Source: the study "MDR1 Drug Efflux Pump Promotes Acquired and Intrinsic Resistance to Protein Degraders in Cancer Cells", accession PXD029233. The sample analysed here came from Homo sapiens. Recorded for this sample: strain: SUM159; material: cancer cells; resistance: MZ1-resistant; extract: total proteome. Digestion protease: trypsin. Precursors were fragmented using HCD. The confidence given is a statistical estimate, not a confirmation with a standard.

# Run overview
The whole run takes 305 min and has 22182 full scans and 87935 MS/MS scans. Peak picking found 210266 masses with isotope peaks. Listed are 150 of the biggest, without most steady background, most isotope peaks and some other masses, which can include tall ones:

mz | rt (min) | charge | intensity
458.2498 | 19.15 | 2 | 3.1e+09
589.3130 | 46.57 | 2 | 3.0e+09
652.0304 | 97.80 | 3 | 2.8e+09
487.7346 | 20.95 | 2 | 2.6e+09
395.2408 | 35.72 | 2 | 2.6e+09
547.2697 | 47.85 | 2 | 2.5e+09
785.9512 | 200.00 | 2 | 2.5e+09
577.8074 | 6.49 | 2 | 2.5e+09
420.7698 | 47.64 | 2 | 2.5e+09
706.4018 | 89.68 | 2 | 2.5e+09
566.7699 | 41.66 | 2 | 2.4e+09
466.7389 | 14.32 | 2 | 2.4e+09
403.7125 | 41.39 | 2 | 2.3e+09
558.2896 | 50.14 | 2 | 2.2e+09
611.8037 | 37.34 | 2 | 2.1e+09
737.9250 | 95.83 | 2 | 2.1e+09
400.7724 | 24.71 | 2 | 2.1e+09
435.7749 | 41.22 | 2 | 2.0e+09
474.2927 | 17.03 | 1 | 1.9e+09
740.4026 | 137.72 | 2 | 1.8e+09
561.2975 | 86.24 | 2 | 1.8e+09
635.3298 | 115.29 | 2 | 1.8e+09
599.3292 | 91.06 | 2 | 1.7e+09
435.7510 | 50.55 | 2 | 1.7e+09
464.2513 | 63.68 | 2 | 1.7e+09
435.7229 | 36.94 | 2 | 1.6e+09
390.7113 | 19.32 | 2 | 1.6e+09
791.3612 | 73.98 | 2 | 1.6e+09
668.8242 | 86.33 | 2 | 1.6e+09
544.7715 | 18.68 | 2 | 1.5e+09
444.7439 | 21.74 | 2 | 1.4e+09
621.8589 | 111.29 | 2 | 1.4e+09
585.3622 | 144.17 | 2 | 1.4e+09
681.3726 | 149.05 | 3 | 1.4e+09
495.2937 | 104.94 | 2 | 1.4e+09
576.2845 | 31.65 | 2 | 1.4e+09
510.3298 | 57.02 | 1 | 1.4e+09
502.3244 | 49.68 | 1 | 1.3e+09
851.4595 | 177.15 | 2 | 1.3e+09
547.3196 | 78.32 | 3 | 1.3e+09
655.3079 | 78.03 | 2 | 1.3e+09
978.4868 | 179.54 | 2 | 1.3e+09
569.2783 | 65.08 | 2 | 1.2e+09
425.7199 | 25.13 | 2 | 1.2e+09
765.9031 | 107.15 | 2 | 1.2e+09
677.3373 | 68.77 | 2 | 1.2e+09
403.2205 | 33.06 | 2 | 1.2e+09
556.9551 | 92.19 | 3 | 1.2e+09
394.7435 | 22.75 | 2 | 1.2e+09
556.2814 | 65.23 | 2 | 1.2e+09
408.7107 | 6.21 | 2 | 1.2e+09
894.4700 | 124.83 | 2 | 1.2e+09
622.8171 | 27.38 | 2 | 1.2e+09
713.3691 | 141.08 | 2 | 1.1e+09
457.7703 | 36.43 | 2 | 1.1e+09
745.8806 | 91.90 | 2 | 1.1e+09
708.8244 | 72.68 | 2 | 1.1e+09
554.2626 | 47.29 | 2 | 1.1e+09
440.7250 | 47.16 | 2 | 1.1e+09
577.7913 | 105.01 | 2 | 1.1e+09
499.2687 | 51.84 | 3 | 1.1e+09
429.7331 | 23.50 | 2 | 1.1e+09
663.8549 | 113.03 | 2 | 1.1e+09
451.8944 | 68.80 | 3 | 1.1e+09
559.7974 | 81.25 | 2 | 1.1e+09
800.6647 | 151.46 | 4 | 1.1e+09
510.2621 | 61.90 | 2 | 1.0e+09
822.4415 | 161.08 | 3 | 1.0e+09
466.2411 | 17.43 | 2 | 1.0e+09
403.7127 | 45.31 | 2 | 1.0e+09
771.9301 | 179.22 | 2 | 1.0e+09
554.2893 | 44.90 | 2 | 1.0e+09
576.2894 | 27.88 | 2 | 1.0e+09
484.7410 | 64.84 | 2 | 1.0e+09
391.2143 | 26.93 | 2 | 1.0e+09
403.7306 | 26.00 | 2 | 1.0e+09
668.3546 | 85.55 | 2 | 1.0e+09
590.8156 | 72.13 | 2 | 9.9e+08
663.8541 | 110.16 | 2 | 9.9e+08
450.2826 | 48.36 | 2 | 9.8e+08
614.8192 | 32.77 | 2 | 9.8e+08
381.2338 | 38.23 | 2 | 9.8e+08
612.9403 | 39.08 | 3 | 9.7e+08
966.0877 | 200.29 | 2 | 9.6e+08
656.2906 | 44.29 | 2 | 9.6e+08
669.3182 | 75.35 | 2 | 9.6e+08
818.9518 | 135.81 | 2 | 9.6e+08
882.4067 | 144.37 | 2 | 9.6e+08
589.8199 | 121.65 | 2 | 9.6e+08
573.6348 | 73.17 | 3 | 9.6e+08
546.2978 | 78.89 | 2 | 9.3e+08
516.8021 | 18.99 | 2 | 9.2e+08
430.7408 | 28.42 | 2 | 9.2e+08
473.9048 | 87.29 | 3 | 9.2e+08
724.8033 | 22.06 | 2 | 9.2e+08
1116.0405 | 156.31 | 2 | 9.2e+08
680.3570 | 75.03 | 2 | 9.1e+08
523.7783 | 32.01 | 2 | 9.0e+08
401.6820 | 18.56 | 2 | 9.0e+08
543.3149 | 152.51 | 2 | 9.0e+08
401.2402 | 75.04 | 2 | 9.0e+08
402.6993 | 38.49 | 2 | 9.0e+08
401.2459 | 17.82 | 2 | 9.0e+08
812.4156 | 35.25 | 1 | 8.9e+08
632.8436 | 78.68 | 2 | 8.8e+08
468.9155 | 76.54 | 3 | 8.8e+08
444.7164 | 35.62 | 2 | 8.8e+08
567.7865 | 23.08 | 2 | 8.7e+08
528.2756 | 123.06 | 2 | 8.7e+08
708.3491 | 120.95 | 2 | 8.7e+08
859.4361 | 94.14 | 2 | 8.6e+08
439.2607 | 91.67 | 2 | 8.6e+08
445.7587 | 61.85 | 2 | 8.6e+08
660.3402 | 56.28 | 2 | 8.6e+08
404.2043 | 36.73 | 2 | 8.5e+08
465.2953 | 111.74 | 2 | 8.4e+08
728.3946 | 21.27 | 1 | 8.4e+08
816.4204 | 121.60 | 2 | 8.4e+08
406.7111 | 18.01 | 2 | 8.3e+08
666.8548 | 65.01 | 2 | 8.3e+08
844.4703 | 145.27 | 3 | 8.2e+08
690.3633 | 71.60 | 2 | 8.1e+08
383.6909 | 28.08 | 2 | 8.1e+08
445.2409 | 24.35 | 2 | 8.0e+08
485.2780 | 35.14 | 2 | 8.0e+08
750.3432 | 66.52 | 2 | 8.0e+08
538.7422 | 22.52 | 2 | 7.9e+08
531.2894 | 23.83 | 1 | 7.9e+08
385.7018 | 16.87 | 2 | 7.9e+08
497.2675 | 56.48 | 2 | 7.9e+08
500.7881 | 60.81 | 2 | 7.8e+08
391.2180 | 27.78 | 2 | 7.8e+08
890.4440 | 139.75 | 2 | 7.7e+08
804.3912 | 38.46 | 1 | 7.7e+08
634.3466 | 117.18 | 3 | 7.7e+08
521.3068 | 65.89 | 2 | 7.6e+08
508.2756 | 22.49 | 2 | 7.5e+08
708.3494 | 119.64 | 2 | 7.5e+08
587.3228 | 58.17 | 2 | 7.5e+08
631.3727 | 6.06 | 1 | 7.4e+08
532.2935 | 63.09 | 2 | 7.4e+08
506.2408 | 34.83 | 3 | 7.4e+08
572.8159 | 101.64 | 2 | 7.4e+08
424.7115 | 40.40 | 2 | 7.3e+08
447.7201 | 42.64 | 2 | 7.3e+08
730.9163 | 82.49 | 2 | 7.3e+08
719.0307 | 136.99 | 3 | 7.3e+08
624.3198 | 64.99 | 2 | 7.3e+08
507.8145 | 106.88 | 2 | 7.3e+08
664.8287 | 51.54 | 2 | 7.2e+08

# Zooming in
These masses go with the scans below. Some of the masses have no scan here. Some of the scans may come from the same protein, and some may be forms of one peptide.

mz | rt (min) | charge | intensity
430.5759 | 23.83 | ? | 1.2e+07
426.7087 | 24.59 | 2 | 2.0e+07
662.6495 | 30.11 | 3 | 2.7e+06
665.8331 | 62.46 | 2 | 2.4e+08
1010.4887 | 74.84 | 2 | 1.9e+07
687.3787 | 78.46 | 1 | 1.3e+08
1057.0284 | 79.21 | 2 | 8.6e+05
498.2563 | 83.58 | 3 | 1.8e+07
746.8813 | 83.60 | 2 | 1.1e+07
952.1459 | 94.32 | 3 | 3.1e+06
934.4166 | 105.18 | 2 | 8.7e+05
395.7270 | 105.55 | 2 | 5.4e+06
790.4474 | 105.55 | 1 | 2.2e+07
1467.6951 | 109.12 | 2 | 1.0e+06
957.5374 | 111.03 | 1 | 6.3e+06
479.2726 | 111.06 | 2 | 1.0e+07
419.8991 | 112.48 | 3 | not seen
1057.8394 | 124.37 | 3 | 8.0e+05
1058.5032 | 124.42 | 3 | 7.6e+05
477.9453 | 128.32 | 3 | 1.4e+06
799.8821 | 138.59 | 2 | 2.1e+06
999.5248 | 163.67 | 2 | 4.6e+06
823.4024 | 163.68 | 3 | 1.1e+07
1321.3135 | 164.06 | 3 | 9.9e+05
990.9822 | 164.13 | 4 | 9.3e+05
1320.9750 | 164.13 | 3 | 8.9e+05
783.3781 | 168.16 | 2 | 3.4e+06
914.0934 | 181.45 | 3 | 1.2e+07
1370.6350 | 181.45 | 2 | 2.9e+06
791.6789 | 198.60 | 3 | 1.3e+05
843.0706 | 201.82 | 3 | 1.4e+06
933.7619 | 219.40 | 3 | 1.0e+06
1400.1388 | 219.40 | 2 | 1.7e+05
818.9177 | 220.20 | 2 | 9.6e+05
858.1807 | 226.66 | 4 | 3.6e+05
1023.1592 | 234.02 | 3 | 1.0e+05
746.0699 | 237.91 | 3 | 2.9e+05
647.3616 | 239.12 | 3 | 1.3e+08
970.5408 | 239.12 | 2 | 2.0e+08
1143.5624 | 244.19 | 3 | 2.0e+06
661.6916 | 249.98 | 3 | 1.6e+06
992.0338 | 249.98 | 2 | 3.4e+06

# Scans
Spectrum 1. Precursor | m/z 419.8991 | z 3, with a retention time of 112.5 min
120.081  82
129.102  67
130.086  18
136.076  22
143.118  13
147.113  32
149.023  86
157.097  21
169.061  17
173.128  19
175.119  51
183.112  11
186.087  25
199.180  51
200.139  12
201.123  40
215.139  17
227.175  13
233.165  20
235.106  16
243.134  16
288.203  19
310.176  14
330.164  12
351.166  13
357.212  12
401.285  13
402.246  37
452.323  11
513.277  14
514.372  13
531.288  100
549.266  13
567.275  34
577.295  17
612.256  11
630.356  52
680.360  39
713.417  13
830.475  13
Leading candidate: GQLESIVENIR (confidence 0.99)
Assigned peaks: 175.12 (y1 +R); 288.20 (y2 +I); 402.25 (y3 +N); 531.29 (y4 +E); 630.36 (y5 +V); 830.48 (y7 +SI); 186.09 (b2 +GQ); 513.28 (y4-H2O); 169.06 (b2-NH3); 330.16 (int LES)

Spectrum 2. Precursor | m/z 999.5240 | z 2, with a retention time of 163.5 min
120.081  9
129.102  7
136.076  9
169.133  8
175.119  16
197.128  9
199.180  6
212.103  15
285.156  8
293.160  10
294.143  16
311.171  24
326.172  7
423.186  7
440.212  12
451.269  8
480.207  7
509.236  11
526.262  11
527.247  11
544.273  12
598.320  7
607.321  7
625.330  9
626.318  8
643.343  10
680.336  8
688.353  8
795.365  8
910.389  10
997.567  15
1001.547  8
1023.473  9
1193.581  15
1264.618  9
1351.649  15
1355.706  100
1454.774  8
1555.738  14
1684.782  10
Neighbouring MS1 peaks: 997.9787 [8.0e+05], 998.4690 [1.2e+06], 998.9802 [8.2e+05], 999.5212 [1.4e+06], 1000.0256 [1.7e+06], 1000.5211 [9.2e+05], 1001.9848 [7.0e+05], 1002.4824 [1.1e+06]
Leading candidate: STGLNAVPSQILEGQWAAR (confidence 0.60); alternatively none of these (confidence 0.40)
Assigned peaks: 175.12 (y1 +R); 688.35 (y6); 1355.71 (y12); 1454.77 (y13 +V); 544.27 (b6); 643.34 (b7 +V); 526.26 (b6-H2O); 527.25 (b6-NH3); 625.33 (b7-H2O); 626.32 (b7-NH3); 285.16 (int GLN)

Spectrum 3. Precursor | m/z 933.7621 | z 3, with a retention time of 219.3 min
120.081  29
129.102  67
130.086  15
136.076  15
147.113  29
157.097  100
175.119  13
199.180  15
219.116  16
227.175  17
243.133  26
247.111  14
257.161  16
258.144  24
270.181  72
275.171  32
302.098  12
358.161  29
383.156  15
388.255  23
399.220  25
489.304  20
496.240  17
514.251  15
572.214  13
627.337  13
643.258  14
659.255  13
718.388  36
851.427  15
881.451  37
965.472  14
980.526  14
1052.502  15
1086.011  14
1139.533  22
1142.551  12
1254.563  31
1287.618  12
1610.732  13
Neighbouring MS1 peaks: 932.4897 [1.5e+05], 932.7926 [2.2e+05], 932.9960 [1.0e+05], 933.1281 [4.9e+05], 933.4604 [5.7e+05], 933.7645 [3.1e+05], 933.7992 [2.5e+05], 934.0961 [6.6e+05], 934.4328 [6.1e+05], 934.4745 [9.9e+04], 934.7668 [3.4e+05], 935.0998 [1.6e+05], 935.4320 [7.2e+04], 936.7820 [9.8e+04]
Leading candidate: (+43.01)-LLEDGEDFNLGDALDSSNSM(+15.99)QTIQK (confidence 0.90)
Assigned peaks: 147.11 (y1 +K); 275.17 (y2 +Q); 388.26 (y3 +I); 489.30 (y4 +T); 851.43 (y7 +SM(+15.99)Q); 965.47 (y8 +N); 1052.50 (y9 +S); 1139.53 (y10 +S); 1254.56 (y11 +D); 1610.73 (y15); 157.10 (b1 +(+43.01)-L); 270.18 (b2 +L); 399.22 (b3 +E); 514.25 (b4 +D); 130.09 (y1-NH3); 257.16 (y2-H2O); 258.14 (y2-NH3); 496.24 (b4-H2O); 129.10 (a1); 243.13 (int LE); 302.10 (int EDG); 358.16 (int LED); 120.08 (F immonium)

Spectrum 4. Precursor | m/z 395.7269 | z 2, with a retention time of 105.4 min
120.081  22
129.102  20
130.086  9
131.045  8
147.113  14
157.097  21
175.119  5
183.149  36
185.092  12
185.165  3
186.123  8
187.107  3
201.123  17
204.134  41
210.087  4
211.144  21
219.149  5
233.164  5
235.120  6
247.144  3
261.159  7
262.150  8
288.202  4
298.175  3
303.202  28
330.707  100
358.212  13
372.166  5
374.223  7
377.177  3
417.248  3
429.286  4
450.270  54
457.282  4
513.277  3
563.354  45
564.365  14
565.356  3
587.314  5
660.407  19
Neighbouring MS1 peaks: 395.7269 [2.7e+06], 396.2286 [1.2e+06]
Leading candidate: (+43.01)-SPLFVGK (confidence 0.90)
Assigned peaks: 147.11 (y1 +K); 204.13 (y2 +G); 303.20 (y3 +V); 450.27 (y4 +F); 563.35 (y5 +L); 660.41 (y6 +P); 330.71 (y6++); 131.05 (b1 +(+43.01)-S); 587.31 (b5); 129.10 (y1-H2O); 130.09 (y1-NH3); 186.12 (y2-H2O); 187.11 (y2-NH3); 210.09 (b2-H2O); 157.10 (int VG); 183.15 (int PL-CO); 211.14 (int PL); 219.15 (int FV-CO); 233.16 (int LF-CO); 247.14 (int FV); 261.16 (int LF); 358.21 (int PLF); 417.25 (int LFVG); 457.28 (int PLFV); 120.08 (F immonium)

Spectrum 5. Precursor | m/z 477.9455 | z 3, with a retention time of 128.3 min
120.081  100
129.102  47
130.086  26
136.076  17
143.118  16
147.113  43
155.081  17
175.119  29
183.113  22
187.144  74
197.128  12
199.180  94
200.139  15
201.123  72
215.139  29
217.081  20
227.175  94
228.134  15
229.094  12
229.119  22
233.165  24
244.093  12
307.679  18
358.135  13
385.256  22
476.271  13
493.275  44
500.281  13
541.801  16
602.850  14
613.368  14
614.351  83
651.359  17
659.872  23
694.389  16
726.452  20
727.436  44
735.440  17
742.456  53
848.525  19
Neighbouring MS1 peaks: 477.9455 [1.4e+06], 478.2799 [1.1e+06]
Leading candidate: LNNELLAKFLEK (confidence 0.90)
Assigned peaks: 147.11 (y1 +K); 735.44 (y6); 848.53 (y7 +L); 602.85 (y10++ +NEL); 659.87 (y11++ +N); 228.13 (b2 +LN); 129.10 (y1-H2O); 130.09 (y1-NH3); 651.36 (y11-NH3++); 200.14 (a2); 358.14 (int NNE); 120.08 (F immonium)

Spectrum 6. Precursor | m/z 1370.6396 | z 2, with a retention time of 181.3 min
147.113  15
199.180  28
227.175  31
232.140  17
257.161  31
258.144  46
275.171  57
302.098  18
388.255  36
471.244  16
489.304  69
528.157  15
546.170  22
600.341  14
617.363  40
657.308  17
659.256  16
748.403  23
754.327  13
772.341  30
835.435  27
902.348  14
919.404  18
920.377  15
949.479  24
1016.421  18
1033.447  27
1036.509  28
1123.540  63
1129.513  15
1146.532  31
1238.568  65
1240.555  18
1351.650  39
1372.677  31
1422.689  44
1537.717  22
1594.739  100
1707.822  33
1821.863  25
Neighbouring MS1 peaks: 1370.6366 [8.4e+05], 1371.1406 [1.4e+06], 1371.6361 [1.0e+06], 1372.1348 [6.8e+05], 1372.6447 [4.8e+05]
Compared with scan 3, the neutral mass is about 59.00 Da lighter. The peaks in common include that scan's y1, y2, y3 and y4.
Leading candidate: LLEDGEDFNLGDALDSSNSMQTIQK (confidence 0.99)
Assigned peaks: 147.11 (y1 +K); 275.17 (y2 +Q); 388.26 (y3 +I); 489.30 (y4 +T); 617.36 (y5 +Q); 748.40 (y6 +M); 835.44 (y7 +S); 949.48 (y8 +N); 1036.51 (y9 +S); 1123.54 (y10 +S); 1238.57 (y11 +D); 1351.65 (y12 +L); 1422.69 (y13 +A); 1537.72 (y14 +D); 1594.74 (y15 +G); 1707.82 (y16 +L); 1821.86 (y17 +N); 227.18 (b2 +LL); 471.24 (b4 +ED); 657.31 (b6 +GE); 772.34 (b7 +D); 919.40 (b8 +F); 1033.45 (b9 +N); 1146.53 (b10 +L); 257.16 (y2-H2O); 258.14 (y2-NH3); 600.34 (y5-NH3); 754.33 (b7-H2O); 1016.42 (b9-NH3); 1129.51 (b10-NH3); 199.18 (a2); 302.10 (int EDG)

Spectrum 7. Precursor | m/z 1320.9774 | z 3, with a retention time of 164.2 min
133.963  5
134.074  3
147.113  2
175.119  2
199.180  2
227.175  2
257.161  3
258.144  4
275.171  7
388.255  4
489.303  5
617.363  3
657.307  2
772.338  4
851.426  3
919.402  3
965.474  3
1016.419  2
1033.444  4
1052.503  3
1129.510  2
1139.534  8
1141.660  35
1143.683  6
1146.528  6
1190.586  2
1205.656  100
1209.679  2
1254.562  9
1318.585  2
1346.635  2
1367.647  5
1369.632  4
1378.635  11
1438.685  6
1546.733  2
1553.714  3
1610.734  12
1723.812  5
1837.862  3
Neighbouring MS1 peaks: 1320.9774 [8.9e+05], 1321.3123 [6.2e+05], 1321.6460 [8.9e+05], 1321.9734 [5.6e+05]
Leading candidate: LEAEIATYRRLLEDGEDFNLGDALDSSNSM(+15.99)QTIQK selected as M+2 (confidence 0.95)
Assigned peaks: 147.11 (y1 +K); 275.17 (y2 +Q); 388.26 (y3 +I); 489.30 (y4 +T); 617.36 (y5 +Q); 851.43 (y7 +SM(+15.99)); 965.47 (y8 +N); 1052.50 (y9 +S); 1139.53 (y10 +S); 1254.56 (y11 +D); 1367.65 (y12 +L); 1438.69 (y13 +A); 1553.71 (y14 +D); 1610.73 (y15 +G); 1723.81 (y16 +L); 1837.86 (y17 +N); 1378.64 (y25++); 257.16 (y2-H2O); 258.14 (y2-NH3); 1546.73 (y15-CH4SO); 1346.64 (y25-CH4SO++); 1369.63 (y25-H2O++)

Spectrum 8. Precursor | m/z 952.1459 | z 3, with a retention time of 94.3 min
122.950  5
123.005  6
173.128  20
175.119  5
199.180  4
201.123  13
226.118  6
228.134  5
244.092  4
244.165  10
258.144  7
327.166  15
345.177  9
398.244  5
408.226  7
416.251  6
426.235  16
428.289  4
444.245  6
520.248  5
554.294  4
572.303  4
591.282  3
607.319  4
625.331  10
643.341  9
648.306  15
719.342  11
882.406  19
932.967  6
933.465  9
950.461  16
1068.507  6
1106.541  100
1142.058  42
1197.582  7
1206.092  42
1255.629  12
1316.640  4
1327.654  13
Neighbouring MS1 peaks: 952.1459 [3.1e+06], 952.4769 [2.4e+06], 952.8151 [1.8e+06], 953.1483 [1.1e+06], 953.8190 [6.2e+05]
Leading candidate: SLGSVQAPSYGARPVSSAASVYAGAGGSGSR (confidence 0.90)
Assigned peaks: 175.12 (y1 +R); 520.25 (y6); 591.28 (y7 +A); 648.31 (y8 +G); 719.34 (y9 +A); 882.41 (y10 +Y); 1068.51 (y12 +SV); 932.97 (y21++); 1106.54 (y24++ +PSY); 1142.06 (y25++ +A); 1206.09 (y26++ +Q); 1255.63 (y27++ +V); 1327.65 (y29++ +GS); 201.12 (b2 +SL); 258.14 (b3 +G); 345.18 (b4 +S); 444.25 (b5 +V); 572.30 (b6 +Q); 643.34 (b7 +A); 1197.58 (y26-NH3++); 327.17 (b4-H2O); 426.24 (b5-H2O); 554.29 (b6-H2O); 625.33 (b7-H2O); 173.13 (a2); 416.25 (a5); 228.13 (int VQ); 933.47 (y21++ 13C)

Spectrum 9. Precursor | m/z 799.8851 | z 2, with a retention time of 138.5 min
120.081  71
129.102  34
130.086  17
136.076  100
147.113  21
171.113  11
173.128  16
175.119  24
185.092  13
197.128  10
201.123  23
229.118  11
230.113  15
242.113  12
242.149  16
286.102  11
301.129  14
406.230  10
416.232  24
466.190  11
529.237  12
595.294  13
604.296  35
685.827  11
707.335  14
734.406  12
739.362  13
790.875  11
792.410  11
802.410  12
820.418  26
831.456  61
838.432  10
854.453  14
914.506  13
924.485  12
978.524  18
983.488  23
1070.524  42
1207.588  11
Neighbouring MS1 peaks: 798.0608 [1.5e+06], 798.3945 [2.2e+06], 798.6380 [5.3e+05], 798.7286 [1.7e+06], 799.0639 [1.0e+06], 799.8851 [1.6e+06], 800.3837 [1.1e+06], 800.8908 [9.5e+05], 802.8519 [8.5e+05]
Leading candidate: N(+0.98)LYHSEAFSINFR (confidence 0.95)
Assigned peaks: 175.12 (y1 +R); 854.45 (y7); 983.49 (y8 +E); 1070.52 (y9 +S); 1207.59 (y10 +H); 604.30 (y10++); 685.83 (y11++ +Y); 229.12 (b2 +N(+0.98)L); 529.24 (b4 +YH); 595.29 (y10-H2O++); 201.12 (a2); 790.88 (parent-H2O++); 301.13 (int YH); 120.08 (F immonium); 136.08 (Y immonium)

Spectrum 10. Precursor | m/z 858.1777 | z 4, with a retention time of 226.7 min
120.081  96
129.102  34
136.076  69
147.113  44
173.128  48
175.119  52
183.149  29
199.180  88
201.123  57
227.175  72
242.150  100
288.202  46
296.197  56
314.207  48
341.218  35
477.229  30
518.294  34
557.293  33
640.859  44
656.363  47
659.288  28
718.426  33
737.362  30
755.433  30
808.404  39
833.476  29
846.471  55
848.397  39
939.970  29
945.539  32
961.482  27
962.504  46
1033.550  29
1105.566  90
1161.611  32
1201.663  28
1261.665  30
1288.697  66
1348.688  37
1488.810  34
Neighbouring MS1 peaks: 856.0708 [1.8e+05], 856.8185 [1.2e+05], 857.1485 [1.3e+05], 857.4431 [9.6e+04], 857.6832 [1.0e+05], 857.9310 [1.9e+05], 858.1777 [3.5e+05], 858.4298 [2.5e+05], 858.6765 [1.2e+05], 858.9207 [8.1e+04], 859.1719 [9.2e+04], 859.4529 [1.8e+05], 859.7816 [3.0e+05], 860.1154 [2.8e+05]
Leading candidate: YWSQQIEESTTVVTTQSAEVGAAETTLTELR selected as M+1 (confidence 0.50); alternatively YWSQQIEESTTVVTTQ(+0.98)SAEVGAAETTLTELR (confidence 0.05); alternatively none of these (confidence 0.45)
Assigned peaks for the leading candidate: 175.12 (y1 +R); 288.20 (y2 +L); 518.29 (y4 +TE); 833.48 (y7 +TTL); 962.50 (y8 +E); 1033.55 (y9 +A); 1161.61 (y11 +GA); 136.08 (Y immonium)

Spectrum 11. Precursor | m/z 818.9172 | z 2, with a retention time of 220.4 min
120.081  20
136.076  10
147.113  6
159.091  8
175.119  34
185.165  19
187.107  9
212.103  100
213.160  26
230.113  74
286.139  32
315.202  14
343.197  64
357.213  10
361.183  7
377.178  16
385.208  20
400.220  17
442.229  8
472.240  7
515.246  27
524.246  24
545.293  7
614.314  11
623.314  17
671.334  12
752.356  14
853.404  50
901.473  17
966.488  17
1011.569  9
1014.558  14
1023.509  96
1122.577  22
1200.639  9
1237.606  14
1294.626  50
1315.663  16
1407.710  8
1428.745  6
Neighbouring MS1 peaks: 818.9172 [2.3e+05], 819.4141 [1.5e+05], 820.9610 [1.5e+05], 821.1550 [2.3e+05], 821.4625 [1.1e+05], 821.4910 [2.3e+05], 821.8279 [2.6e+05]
Leading candidate: (+43.01)-SVLGDVGITEVFSDR (confidence 0.90)
Assigned peaks: 175.12 (y1 +R); 377.18 (y3 +SD); 524.25 (y4 +F); 623.31 (y5 +V); 752.36 (y6 +E); 853.40 (y7 +T); 966.49 (y8 +I); 1023.51 (y9 +G); 1122.58 (y10 +V); 1237.61 (y11 +D); 1294.63 (y12 +G); 1407.71 (y13 +L); 230.11 (b2 +(+43.01)-SV); 343.20 (b3 +L); 400.22 (b4 +G); 515.25 (b5 +D); 614.31 (b6 +V); 671.33 (b7 +G); 212.10 (b2-H2O); 315.20 (a3); 185.17 (int VL-CO); 213.16 (int VL); 286.14 (int LGD); 385.21 (int VLGD); 120.08 (F immonium)

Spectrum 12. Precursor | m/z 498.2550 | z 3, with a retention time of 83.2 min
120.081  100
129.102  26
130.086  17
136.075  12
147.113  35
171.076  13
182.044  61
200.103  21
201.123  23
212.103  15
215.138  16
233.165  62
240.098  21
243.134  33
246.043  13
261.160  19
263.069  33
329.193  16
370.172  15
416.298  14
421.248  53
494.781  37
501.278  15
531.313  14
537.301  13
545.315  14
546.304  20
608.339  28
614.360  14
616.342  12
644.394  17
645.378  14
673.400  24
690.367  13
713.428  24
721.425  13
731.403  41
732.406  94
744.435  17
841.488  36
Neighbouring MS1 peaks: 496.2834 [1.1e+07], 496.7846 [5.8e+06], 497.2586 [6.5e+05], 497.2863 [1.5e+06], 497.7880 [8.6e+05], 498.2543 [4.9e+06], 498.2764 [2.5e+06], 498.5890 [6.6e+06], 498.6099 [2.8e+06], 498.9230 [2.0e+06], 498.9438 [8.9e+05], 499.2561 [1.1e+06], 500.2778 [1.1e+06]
Leading candidate: DM(+15.99)LEFPAQELRK (confidence 0.99)
Assigned peaks: 147.11 (y1 +K); 416.30 (y3 +LR); 673.40 (y5 +QE); 744.44 (y6 +A); 841.49 (y7 +P); 421.25 (y7++); 494.78 (y8++ +F); 263.07 (b2 +DM(+15.99)); 129.10 (y1-H2O); 130.09 (y1-NH3); 120.08 (F immonium)
Looks chimeric with: LDDTVHVVIATPGR (3+, m/z 498.28): 329.19 (y3); 501.28 (y5); 614.36 (y6); 713.43 (y7)

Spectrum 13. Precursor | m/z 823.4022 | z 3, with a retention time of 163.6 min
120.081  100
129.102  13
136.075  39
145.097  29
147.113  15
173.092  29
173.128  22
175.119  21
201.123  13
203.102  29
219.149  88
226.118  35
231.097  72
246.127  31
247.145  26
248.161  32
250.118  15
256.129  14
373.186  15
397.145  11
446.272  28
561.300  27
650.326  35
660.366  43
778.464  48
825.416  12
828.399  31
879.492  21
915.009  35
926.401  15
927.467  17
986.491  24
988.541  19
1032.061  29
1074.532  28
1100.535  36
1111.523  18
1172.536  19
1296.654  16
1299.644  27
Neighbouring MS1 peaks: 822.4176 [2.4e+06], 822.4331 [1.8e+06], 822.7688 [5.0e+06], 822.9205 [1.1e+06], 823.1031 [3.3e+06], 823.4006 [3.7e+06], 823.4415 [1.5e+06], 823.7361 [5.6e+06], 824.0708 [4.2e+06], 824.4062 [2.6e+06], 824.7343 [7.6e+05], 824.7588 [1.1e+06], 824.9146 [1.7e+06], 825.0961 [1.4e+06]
Leading candidate: FVDGLMIHSGDPVNYYVDTAVR (confidence 0.90)
Assigned peaks: 175.12 (y1 +R); 446.27 (y4 +TAV); 561.30 (y5 +D); 660.37 (y6 +V); 986.49 (y8 +YY); 1100.54 (y9 +N); 1296.65 (y11 +PV); 1111.52 (y20++); 247.15 (b2 +FV); 1172.54 (b11); 219.15 (a2); 145.10 (int TA-CO); 173.09 (int TA); 397.15 (int HSGD); 120.08 (F immonium); 136.08 (Y immonium)
Looks chimeric with: TELPQFVSYFQQR (2+, m/z 821.92): 231.10 (b2); 828.40 (y6); 927.47 (y7); 1074.53 (y8); 1299.64 (y10)

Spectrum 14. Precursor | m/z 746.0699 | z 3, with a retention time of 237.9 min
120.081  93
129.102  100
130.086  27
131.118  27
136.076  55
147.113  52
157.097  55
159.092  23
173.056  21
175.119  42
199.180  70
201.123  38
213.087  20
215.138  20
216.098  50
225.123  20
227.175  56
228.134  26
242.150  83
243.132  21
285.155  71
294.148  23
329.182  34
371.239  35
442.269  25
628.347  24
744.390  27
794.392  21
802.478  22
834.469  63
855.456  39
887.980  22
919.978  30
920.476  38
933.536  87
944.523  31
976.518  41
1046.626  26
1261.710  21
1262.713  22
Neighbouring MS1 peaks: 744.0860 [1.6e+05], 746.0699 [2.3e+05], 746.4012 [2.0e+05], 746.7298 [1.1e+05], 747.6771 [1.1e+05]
Leading candidate: (+43.01)-LQLETEIEALKEELLFM(+15.99)K (confidence 0.40); alternatively none of these (confidence 0.60)
Assigned peaks: 147.11 (y1 +K); 294.15 (y2 +M(+15.99)); 855.46 (y14++); 919.98 (y15++ +E); 976.52 (y16++ +L); 157.10 (b1 +(+43.01)-L); 285.16 (b2 +Q); 130.09 (y1-NH3); 887.98 (y15-CH4SO++); 944.52 (y16-CH4SO++); 129.10 (a1); 442.27 (int EALK); 120.08 (F immonium); 920.48 (y15++ 13C)

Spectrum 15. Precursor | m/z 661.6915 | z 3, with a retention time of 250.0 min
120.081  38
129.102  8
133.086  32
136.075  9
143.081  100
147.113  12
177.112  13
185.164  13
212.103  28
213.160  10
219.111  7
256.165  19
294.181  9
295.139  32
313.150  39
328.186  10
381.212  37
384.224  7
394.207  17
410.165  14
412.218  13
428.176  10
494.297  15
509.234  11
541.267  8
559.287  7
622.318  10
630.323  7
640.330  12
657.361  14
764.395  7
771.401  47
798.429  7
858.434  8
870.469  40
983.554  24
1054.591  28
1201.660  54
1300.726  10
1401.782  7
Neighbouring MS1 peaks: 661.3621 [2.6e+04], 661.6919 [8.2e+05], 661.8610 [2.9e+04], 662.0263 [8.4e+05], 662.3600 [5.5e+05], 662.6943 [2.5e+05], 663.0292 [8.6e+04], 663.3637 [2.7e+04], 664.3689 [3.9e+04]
Leading candidate: no peptide assigned

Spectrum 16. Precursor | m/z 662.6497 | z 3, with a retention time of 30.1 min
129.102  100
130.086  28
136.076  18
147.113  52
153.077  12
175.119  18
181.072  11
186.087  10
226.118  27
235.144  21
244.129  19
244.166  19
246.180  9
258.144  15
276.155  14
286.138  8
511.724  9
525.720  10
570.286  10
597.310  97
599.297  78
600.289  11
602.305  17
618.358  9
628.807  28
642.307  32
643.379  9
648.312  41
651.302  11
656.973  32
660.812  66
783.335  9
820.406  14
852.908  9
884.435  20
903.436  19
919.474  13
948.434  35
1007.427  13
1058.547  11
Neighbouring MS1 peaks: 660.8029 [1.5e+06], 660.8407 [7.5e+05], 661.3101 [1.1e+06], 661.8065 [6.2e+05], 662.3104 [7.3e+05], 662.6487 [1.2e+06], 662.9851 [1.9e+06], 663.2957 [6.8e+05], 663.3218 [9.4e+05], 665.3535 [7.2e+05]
Leading candidate: (+43.01)-HTTERDFHVDEQTTVK (confidence 0.40); alternatively none of these (confidence 0.60)
Assigned peaks: 147.11 (y1 +K); 246.18 (y2 +V); 820.41 (y7); 919.47 (y8 +V); 602.31 (y10++ +FH); 852.91 (y14++); 903.44 (y15++ +T); 181.07 (b1 +(+43.01)-H); 783.34 (b6); 129.10 (y1-H2O); 130.09 (y1-NH3); 651.30 (y11-NH3++); 525.72 (b8-NH3++); 153.08 (a1); 656.97 (parent-NH3+++)

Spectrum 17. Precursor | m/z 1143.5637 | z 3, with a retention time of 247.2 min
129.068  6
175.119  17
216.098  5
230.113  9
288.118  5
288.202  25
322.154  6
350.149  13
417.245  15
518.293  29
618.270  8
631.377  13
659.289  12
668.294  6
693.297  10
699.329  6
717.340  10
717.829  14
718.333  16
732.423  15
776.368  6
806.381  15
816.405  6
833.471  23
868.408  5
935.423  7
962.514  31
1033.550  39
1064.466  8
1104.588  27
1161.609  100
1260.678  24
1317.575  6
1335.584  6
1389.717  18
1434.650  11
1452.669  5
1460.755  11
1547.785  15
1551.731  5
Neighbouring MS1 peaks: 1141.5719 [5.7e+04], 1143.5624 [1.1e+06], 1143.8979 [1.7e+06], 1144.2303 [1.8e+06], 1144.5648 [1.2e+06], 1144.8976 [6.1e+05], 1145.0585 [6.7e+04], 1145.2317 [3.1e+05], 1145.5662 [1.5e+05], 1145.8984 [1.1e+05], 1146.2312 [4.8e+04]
Leading candidate: YWSQQIEESTTVVTTQSAEVGAAETTLTELR (confidence 0.99)
Assigned peaks: 175.12 (y1 +R); 288.20 (y2 +L); 417.25 (y3 +E); 518.29 (y4 +T); 631.38 (y5 +L); 732.42 (y6 +T); 833.47 (y7 +T); 962.51 (y8 +E); 1033.55 (y9 +A); 1104.59 (y10 +A); 1161.61 (y11 +G); 1260.68 (y12 +V); 1389.72 (y13 +E); 1460.76 (y14 +A); 1547.79 (y15 +S); 350.15 (b2 +YW); 693.30 (b5 +SQQ); 806.38 (b6 +I); 935.42 (b7 +E); 1064.47 (b8 +E); 1452.67 (b12); 1551.73 (b13 +V); 1335.58 (b11-H2O); 1434.65 (b12-H2O); 322.15 (a2); 216.10 (int SQ); 230.11 (int TQ); 288.12 (int SAE)

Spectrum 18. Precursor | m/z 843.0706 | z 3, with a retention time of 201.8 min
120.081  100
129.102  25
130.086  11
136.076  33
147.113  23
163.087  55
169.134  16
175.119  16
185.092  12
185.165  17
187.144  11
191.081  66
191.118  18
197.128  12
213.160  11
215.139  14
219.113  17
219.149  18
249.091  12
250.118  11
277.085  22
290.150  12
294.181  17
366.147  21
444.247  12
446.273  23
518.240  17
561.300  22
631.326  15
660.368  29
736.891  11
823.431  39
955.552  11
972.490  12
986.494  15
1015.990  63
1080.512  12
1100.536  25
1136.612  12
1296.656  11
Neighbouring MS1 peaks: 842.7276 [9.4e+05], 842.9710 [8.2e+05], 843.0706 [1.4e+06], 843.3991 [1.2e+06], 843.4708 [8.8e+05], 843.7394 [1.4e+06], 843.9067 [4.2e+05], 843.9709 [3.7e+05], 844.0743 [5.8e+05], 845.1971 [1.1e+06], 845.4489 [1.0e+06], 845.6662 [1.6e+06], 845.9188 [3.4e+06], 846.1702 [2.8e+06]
Leading candidate: (+43.01)-FVDGLM(+15.99)IHSGDPVNYYVDTAVR (confidence 0.40); alternatively none of these (confidence 0.60)
Assigned peaks: 175.12 (y1 +R); 446.27 (y4 +TAV); 561.30 (y5 +D); 660.37 (y6 +V); 823.43 (y7 +Y); 986.49 (y8 +Y); 1100.54 (y9 +N); 1296.66 (y11 +PV); 191.08 (b1 +(+43.01)-F); 290.15 (b2 +V); 163.09 (a1); 169.13 (int PV-CO); 197.13 (int PV); 120.08 (F immonium); 136.08 (Y immonium)

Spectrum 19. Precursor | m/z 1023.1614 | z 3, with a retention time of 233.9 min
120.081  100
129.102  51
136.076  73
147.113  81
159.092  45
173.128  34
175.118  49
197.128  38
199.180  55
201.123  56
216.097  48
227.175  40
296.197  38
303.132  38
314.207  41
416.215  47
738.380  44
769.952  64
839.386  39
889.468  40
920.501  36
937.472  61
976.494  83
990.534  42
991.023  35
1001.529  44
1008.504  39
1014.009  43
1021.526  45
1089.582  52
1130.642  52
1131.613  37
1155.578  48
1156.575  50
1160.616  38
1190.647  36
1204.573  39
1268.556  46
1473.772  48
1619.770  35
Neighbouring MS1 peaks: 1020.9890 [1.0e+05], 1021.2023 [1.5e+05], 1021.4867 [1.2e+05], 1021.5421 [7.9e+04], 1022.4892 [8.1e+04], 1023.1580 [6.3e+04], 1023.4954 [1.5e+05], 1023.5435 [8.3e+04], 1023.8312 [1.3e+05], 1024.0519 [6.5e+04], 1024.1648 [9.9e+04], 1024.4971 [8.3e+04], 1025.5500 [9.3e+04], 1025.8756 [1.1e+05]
Leading candidate: STNLLAAETASLEEQLQGWGEVM(+15.99)LM(+15.99)ADK (confidence 0.60); alternatively none of these (confidence 0.40)
Assigned peaks: 147.11 (y1 +K); 839.39 (y7); 1268.56 (y11); 303.13 (b3 +STN); 416.22 (b4 +L); 129.10 (y1-H2O); 1204.57 (y11-CH4SO); 1619.77 (y14-H2O); 1155.58 (b12-NH3); 159.09 (W immonium); 1156.58 (b12-NH3 13C)

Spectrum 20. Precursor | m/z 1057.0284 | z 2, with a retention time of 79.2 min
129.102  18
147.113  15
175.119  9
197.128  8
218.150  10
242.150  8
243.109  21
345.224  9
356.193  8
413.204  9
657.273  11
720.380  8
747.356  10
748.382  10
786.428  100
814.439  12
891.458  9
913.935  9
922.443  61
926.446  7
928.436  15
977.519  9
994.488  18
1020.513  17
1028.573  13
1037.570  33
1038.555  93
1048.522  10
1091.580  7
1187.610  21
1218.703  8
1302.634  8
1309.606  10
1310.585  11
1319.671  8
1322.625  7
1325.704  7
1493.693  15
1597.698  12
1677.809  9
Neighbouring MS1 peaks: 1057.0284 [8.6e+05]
Leading candidate: VGIPVTDEN(+0.98)GNRLGESANAAK (confidence 0.90)
Assigned peaks: 147.11 (y1 +K); 218.15 (y2 +A); 747.36 (y8); 1187.61 (y12); 1302.63 (y13 +N(+0.98)); 922.44 (y18++); 926.45 (b9); 913.94 (y18-NH3++); 129.10 (a2); 1048.52 (parent-NH3++); 413.20 (int PVTD); 657.27 (int PVTDEN(+0.98))

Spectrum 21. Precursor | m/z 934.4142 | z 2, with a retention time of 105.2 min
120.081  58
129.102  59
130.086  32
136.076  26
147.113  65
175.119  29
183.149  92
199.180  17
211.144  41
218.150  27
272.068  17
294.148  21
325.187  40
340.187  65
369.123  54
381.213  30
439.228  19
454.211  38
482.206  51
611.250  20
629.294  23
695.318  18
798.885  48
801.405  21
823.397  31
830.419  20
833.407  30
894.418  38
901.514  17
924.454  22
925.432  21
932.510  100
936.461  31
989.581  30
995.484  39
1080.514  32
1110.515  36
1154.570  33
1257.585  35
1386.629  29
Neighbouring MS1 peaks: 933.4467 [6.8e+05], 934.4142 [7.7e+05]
Leading candidate: C(+57.02)Q(-17.03)PIEFDATGNRDYAK (confidence 0.90)
Assigned peaks: 147.11 (y1 +K); 218.15 (y2 +A); 381.21 (y3 +Y); 823.40 (y7); 924.45 (y8 +T); 995.48 (y9 +A); 1110.52 (y10 +D); 1257.59 (y11 +F); 629.29 (y11++); 1386.63 (y12 +E); 798.89 (y14++ +PI); 272.07 (b2 +C(+57.02)Q(-17.03)); 369.12 (b3 +P); 482.21 (b4 +I); 611.25 (b5 +E); 129.10 (y1-H2O); 130.09 (y1-NH3); 454.21 (y8-NH3++); 183.15 (int PI-CO); 211.14 (int PI); 340.19 (int PIE); 120.08 (F immonium); 136.08 (Y immonium)

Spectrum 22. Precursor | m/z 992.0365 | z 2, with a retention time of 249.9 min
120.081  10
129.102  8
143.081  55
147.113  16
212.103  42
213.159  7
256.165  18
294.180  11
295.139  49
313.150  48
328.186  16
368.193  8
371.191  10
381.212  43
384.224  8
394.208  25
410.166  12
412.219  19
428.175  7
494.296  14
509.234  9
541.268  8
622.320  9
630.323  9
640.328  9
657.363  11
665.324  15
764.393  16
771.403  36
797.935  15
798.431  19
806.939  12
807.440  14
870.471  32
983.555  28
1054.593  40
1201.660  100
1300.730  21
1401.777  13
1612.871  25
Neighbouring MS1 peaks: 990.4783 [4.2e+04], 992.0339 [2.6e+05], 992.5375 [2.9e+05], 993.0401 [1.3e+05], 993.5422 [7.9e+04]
Leading candidate: (+43.01)-VLDPNTVFALVNYISFK (confidence 0.80); alternatively none of these (confidence 0.20)
Assigned peaks: 147.11 (y1 +K); 294.18 (y2 +F); 381.21 (y3 +S); 494.30 (y4 +I); 657.36 (y5 +Y); 771.40 (y6 +N); 870.47 (y7 +V); 983.56 (y8 +L); 1054.59 (y9 +A); 1201.66 (y10 +F); 1300.73 (y11 +V); 1401.78 (y12 +T); 1612.87 (y14 +PN); 806.94 (y14++); 143.08 (b1 +(+43.01)-V); 256.17 (b2 +L); 371.19 (b3 +D); 129.10 (y1-H2O); 640.33 (y5-NH3); 797.94 (y14-H2O++); 798.43 (y14-NH3++); 665.32 (b6-H2O); 764.39 (b7-H2O); 212.10 (int PN); 213.16 (int LV); 295.14 (int PNT-H2O); 313.15 (int PNT); 412.22 (int PNTV); 428.18 (int DPNT); 630.32 (int PNTVFA); 120.08 (F immonium); 807.44 (y14++ 13C)

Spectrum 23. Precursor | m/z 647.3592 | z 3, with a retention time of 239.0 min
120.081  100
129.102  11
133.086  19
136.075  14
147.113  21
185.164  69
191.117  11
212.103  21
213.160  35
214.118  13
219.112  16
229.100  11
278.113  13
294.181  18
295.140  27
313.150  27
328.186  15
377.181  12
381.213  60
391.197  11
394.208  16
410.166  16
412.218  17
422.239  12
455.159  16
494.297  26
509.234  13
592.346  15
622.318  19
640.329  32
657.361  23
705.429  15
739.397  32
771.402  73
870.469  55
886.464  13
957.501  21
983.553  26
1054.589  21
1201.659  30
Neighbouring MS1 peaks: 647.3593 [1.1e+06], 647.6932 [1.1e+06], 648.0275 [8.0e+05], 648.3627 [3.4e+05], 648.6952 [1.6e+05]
Leading candidate: VLDPNTVFALVNYISFK (confidence 0.99)
Assigned peaks: 147.11 (y1 +K); 294.18 (y2 +F); 381.21 (y3 +S); 494.30 (y4 +I); 657.36 (y5 +Y); 771.40 (y6 +N); 870.47 (y7 +V); 983.55 (y8 +L); 1054.59 (y9 +A); 1201.66 (y10 +F); 213.16 (b2 +VL); 328.19 (b3 +D); 640.33 (b6 +PNT); 739.40 (b7 +V); 886.46 (b8 +F); 957.50 (b9 +A); 129.10 (y1-H2O); 622.32 (b6-H2O); 185.16 (a2); 191.12 (int FA-CO); 212.10 (int PN); 214.12 (int VN); 219.11 (int FA); 278.11 (int NY); 295.14 (int PNT-H2O); 313.15 (int PNT); 377.18 (int VNY); 391.20 (int NYI); 412.22 (int PNTV); 120.08 (F immonium); 136.08 (Y immonium)

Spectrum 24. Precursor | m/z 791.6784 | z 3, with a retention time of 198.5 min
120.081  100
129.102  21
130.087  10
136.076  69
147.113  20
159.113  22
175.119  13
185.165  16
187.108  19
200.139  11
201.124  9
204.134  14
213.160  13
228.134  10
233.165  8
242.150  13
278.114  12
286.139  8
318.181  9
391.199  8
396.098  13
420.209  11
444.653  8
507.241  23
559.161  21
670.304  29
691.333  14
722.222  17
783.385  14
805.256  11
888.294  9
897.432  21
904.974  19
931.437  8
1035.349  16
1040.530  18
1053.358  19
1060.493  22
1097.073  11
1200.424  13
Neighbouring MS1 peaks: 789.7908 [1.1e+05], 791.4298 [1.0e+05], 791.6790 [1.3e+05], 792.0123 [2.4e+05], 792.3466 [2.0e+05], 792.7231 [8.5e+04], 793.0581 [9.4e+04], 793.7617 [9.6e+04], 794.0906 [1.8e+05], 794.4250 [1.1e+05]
Leading candidate: C(+39.99)HDYYTTEFLYNLYSSEGK (confidence 0.70); alternatively none of these (confidence 0.30)
Assigned peaks: 147.11 (y1 +K); 204.13 (y2 +G); 420.21 (y4 +SE); 507.24 (y5 +S); 670.30 (y6 +Y); 783.39 (y7 +L); 897.43 (y8 +N); 1060.49 (y9 +Y); 396.10 (b3 +C(+39.99)HD); 559.16 (b4 +Y); 722.22 (b5 +Y); 1053.36 (b8 +TTE); 1200.42 (b9 +F); 129.10 (y1-H2O); 130.09 (y1-NH3); 187.11 (y2-NH3); 805.26 (b6-H2O); 1035.35 (b8-H2O); 200.14 (int NL-CO); 228.13 (int NL); 278.11 (int YN); 391.20 (int LYN); 120.08 (F immonium); 136.08 (Y immonium)

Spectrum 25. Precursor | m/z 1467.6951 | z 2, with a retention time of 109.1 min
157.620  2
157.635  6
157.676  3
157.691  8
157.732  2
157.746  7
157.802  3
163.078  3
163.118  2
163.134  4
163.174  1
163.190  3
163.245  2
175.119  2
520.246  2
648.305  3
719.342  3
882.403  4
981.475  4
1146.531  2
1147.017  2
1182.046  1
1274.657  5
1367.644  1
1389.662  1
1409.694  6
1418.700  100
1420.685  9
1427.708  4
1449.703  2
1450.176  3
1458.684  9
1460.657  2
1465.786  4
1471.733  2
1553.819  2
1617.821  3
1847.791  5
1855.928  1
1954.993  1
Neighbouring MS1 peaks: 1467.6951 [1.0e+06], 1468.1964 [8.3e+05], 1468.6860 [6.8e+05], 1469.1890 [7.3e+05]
Leading candidate: SLGSVQAPSYGARPVSSAAS(+79.97)VYAGAGGSGSR (confidence 0.35); alternatively SLGSVQAPSYGARPVSS(+79.97)AASVYAGAGGSGSR (confidence 0.30); alternatively SLGSVQAPSYGARPVS(+79.97)SAASVYAGAGGSGSR (confidence 0.25); alternatively none of these (confidence 0.10)
Assigned peaks for the leading candidate: 175.12 (y1 +R); 520.25 (y6); 648.31 (y8 +GA); 719.34 (y9 +A); 882.40 (y10 +Y); 981.48 (y11 +V); 1146.53 (y24++); 1182.05 (y25++ +A); 1367.64 (y29++); 1274.66 (b13); 1855.93 (b20-H3PO4); 1954.99 (b21-H3PO4); 1418.70 (parent-H3PO4++); 1458.68 (parent-H2O++)

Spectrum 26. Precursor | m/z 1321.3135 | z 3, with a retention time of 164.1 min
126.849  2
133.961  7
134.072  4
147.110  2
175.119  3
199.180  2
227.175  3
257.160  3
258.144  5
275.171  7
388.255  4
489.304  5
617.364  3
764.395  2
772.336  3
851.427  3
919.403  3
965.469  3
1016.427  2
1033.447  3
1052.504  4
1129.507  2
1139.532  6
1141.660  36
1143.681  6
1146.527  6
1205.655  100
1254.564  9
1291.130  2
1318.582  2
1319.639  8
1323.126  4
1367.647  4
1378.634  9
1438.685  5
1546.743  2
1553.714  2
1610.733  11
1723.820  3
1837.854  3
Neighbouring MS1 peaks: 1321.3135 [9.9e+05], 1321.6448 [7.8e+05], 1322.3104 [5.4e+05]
Leading candidate: LEAEIATYRRLLEDGEDFNLGDALDSSNSM(+15.99)QTIQK selected as M+3 (confidence 0.95)
Assigned peaks: 147.11 (y1 +K); 275.17 (y2 +Q); 388.26 (y3 +I); 489.30 (y4 +T); 617.36 (y5 +Q); 764.40 (y6 +M(+15.99)); 851.43 (y7 +S); 965.47 (y8 +N); 1052.50 (y9 +S); 1139.53 (y10 +S); 1254.56 (y11 +D); 1367.65 (y12 +L); 1438.69 (y13 +A); 1553.71 (y14 +D); 1610.73 (y15 +G); 1723.82 (y16 +L); 1837.85 (y17 +N); 1378.63 (y25++); 257.16 (y2-H2O); 258.14 (y2-NH3); 1546.74 (y15-CH4SO)

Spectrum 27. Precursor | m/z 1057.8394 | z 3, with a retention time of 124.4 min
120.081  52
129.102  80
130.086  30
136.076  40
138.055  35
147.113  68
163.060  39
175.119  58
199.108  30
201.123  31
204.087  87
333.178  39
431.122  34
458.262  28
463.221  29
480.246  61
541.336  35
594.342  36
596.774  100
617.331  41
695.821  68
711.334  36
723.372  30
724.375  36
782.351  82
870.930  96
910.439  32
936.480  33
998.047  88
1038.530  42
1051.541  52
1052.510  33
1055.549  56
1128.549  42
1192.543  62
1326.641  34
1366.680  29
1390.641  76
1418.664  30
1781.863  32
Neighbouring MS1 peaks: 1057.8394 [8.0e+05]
Leading candidate: KLESPPPSTNPFLEDEPTPEM(+15.99)EELATEK (confidence 0.60); alternatively none of these (confidence 0.40)
Assigned peaks: 147.11 (y1 +K); 1192.54 (y10); 596.77 (y10++); 1390.64 (y12 +PT); 695.82 (y12++); 458.26 (b4); 1051.54 (b10); 1781.86 (b16); 129.10 (y1-H2O); 130.09 (y1-NH3); 1128.55 (y10-CH4SO); 1326.64 (y12-CH4SO); 480.25 (int PPPST); 120.08 (F immonium)

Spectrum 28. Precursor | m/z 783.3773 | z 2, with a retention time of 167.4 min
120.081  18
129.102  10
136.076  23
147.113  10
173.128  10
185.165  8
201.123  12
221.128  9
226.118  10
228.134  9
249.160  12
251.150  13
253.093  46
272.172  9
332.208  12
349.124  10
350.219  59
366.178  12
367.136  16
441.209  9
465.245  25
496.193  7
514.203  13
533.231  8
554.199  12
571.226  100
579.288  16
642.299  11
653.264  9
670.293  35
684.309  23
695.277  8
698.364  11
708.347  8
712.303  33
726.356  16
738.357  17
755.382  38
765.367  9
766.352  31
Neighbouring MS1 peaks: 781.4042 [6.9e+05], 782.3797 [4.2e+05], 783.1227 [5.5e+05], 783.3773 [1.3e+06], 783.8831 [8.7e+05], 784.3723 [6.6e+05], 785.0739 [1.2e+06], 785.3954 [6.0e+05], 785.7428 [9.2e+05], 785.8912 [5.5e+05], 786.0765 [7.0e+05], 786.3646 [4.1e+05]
Leading candidate: (+43.01)-TVQSLEIDLDSM(+15.99)R (confidence 0.35); alternatively none of these (confidence 0.65)
Assigned peaks: 226.12 (b2-H2O); 441.21 (b4-H2O); 684.31 (b6-NH3)

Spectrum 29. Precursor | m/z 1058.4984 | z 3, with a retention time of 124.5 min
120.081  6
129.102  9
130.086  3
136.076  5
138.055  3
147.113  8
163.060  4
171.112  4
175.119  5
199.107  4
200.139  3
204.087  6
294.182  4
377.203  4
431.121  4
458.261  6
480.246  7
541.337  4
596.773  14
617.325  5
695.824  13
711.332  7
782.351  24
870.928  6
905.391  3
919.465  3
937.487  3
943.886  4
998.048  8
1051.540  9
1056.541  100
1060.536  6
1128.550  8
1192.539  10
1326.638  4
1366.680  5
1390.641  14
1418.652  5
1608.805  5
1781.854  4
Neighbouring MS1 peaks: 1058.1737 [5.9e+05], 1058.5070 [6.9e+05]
Leading candidate: KLESPPPSTNPFLEDEPTPEM(+15.99)EELATEK selected as M+2 (confidence 0.90)
Assigned peaks: 147.11 (y1 +K); 377.20 (y3 +TE); 1192.54 (y10); 596.77 (y10++); 1390.64 (y12 +PT); 695.82 (y12++); 458.26 (b4); 1051.54 (b10); 1781.85 (b16); 129.10 (y1-H2O); 130.09 (y1-NH3); 1326.64 (y12-CH4SO); 480.25 (int PPPST); 120.08 (F immonium)

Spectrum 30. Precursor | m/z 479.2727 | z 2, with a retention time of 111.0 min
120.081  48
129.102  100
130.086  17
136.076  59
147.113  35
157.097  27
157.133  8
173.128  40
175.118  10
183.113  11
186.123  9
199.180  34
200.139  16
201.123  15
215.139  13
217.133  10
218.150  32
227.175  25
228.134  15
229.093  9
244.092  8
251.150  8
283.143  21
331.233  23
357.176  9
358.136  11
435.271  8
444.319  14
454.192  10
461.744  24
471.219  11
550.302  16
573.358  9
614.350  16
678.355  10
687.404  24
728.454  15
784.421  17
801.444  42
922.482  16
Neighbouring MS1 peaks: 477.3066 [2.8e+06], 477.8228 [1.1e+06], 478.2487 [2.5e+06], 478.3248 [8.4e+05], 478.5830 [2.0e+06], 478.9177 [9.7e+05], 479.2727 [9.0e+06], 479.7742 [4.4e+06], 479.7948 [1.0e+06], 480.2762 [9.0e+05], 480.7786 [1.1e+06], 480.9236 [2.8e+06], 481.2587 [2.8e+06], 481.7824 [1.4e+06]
Leading candidate: (+43.01)-LNNELLAK (confidence 0.90)
Assigned peaks: 147.11 (y1 +K); 218.15 (y2 +A); 331.23 (y3 +L); 444.32 (y4 +L); 573.36 (y5 +E); 687.40 (y6 +N); 801.44 (y7 +N); 157.10 (b1 +(+43.01)-L); 130.09 (y1-NH3); 200.14 (y2-H2O); 201.12 (y2-NH3); 784.42 (y7-NH3); 129.10 (a1); 199.18 (int LL-CO); 227.18 (int LL); 229.09 (int NN); 244.09 (int NE); 357.18 (int NEL); 358.14 (int NNE); 471.22 (int NNEL)

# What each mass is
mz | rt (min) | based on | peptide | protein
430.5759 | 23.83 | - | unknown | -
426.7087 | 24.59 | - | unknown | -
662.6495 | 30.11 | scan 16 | (+43.01)-HTTERDFHVDEQTTVK (only a guess) | SERPINA1 of Bos taurus, a contaminant, if the peptide is right
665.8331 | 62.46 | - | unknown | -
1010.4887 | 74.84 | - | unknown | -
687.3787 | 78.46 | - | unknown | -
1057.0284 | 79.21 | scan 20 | VGIPVTDEN(+0.98)GNRLGESANAAK | SFXN1
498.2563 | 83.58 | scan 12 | DM(+15.99)LEFPAQELRK | SUPT5H
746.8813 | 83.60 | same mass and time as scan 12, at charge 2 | DM(+15.99)LEFPAQELRK | SUPT5H
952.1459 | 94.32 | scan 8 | SLGSVQAPSYGARPVSSAASVYAGAGGSGSR | KRT18 (or a close relative)
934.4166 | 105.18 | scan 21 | C(+57.02)Q(-17.03)PIEFDATGNRDYAK | ITGAV
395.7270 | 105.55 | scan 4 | (+43.01)-SPLFVGK | SERPINA1 of Bos taurus, a contaminant
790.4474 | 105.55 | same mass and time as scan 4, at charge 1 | (+43.01)-SPLFVGK | SERPINA1 of Bos taurus, a contaminant
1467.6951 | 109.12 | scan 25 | SLGSVQAPSYGARPVSSAAS(+79.97)VYAGAGGSGSR (site uncertain) | KRT18 (or a close relative)
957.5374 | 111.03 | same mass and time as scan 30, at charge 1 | (+43.01)-LNNELLAK | SERPINA1 of Bos taurus, a contaminant
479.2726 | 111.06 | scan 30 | (+43.01)-LNNELLAK | SERPINA1 of Bos taurus, a contaminant
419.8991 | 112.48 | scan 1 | GQLESIVENIR | PFKL
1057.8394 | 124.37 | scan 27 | KLESPPPSTNPFLEDEPTPEM(+15.99)EELATEK (uncertain) | VPS53, if the peptide is right
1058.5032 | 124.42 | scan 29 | KLESPPPSTNPFLEDEPTPEM(+15.99)EELATEK selected as M+2 | VPS53
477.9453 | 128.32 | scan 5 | LNNELLAKFLEK | SERPINA1 of Bos taurus, a contaminant
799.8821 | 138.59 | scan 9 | N(+0.98)LYHSEAFSINFR | SERPINA1 of Bos taurus, a contaminant
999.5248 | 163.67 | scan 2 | STGLNAVPSQILEGQWAAR (uncertain) | ITGAV, if the peptide is right
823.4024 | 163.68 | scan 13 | FVDGLMIHSGDPVNYYVDTAVR | RPS3
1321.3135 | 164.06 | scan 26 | LEAEIATYRRLLEDGEDFNLGDALDSSNSM(+15.99)QTIQK selected as M+3 | KRT18 (or a close relative)
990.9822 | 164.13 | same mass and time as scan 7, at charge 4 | LEAEIATYRRLLEDGEDFNLGDALDSSNSM(+15.99)QTIQK selected as M+2 | KRT18 (or a close relative)
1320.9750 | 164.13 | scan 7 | LEAEIATYRRLLEDGEDFNLGDALDSSNSM(+15.99)QTIQK selected as M+2 | KRT18 (or a close relative)
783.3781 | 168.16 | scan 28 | (+43.01)-TVQSLEIDLDSM(+15.99)R (only a guess) | KRT18 (or a close relative), if the peptide is right
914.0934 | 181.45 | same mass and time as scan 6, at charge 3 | LLEDGEDFNLGDALDSSNSMQTIQK | KRT18 (or a close relative)
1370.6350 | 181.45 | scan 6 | LLEDGEDFNLGDALDSSNSMQTIQK | KRT18 (or a close relative)
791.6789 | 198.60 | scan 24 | C(+39.99)HDYYTTEFLYNLYSSEGK (uncertain) | PFKL, if the peptide is right
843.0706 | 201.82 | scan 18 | (+43.01)-FVDGLM(+15.99)IHSGDPVNYYVDTAVR (only a guess) | RPS3, if the peptide is right
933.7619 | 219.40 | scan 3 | (+43.01)-LLEDGEDFNLGDALDSSNSM(+15.99)QTIQK | KRT18 (or a close relative)
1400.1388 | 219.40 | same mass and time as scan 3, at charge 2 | (+43.01)-LLEDGEDFNLGDALDSSNSM(+15.99)QTIQK | KRT18 (or a close relative)
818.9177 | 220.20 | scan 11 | (+43.01)-SVLGDVGITEVFSDR | SERPINA1 of Bos taurus, a contaminant
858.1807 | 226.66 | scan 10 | YWSQQIEESTTVVTTQSAEVGAAETTLTELR selected as M+1 (uncertain) | KRT18 (or a close relative), if the peptide is right
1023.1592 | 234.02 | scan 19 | STNLLAAETASLEEQLQGWGEVM(+15.99)LM(+15.99)ADK (uncertain) | ARL6IP1, if the peptide is right
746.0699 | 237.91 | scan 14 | (+43.01)-LQLETEIEALKEELLFM(+15.99)K (only a guess) | KRT18 (or a close relative), if the peptide is right
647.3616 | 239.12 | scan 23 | VLDPNTVFALVNYISFK | SERPINA1 of Bos taurus, a contaminant
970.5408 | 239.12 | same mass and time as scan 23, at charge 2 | VLDPNTVFALVNYISFK | SERPINA1 of Bos taurus, a contaminant
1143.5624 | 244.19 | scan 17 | YWSQQIEESTTVVTTQSAEVGAAETTLTELR | KRT18 (or a close relative)
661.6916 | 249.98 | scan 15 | unknown | -
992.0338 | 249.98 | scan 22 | (+43.01)-VLDPNTVFALVNYISFK (uncertain) | SERPINA1 of Bos taurus, a contaminant, if the peptide is right

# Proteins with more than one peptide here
- Scans 3, 6, 7, 8, 17, 25 and 26: 4 peptides of Keratin, type I cytoskeletal 18 (KRT18, P05783). These scans cover residues 15-45, 270-300 and 373-407 of its 430 residues. Scans 10, 14 and 28 may belong here too.
- Scans 4, 5, 9, 11, 23 and 30: 6 peptides of Alpha-1-antiproteinase (SERPINA1, P34955, Bos taurus), a common contaminant. These scans cover residues 158-170, 197-213, 289-300, 323-337 and 403-409 of its 416 residues. Scans 16 and 22 may belong here too.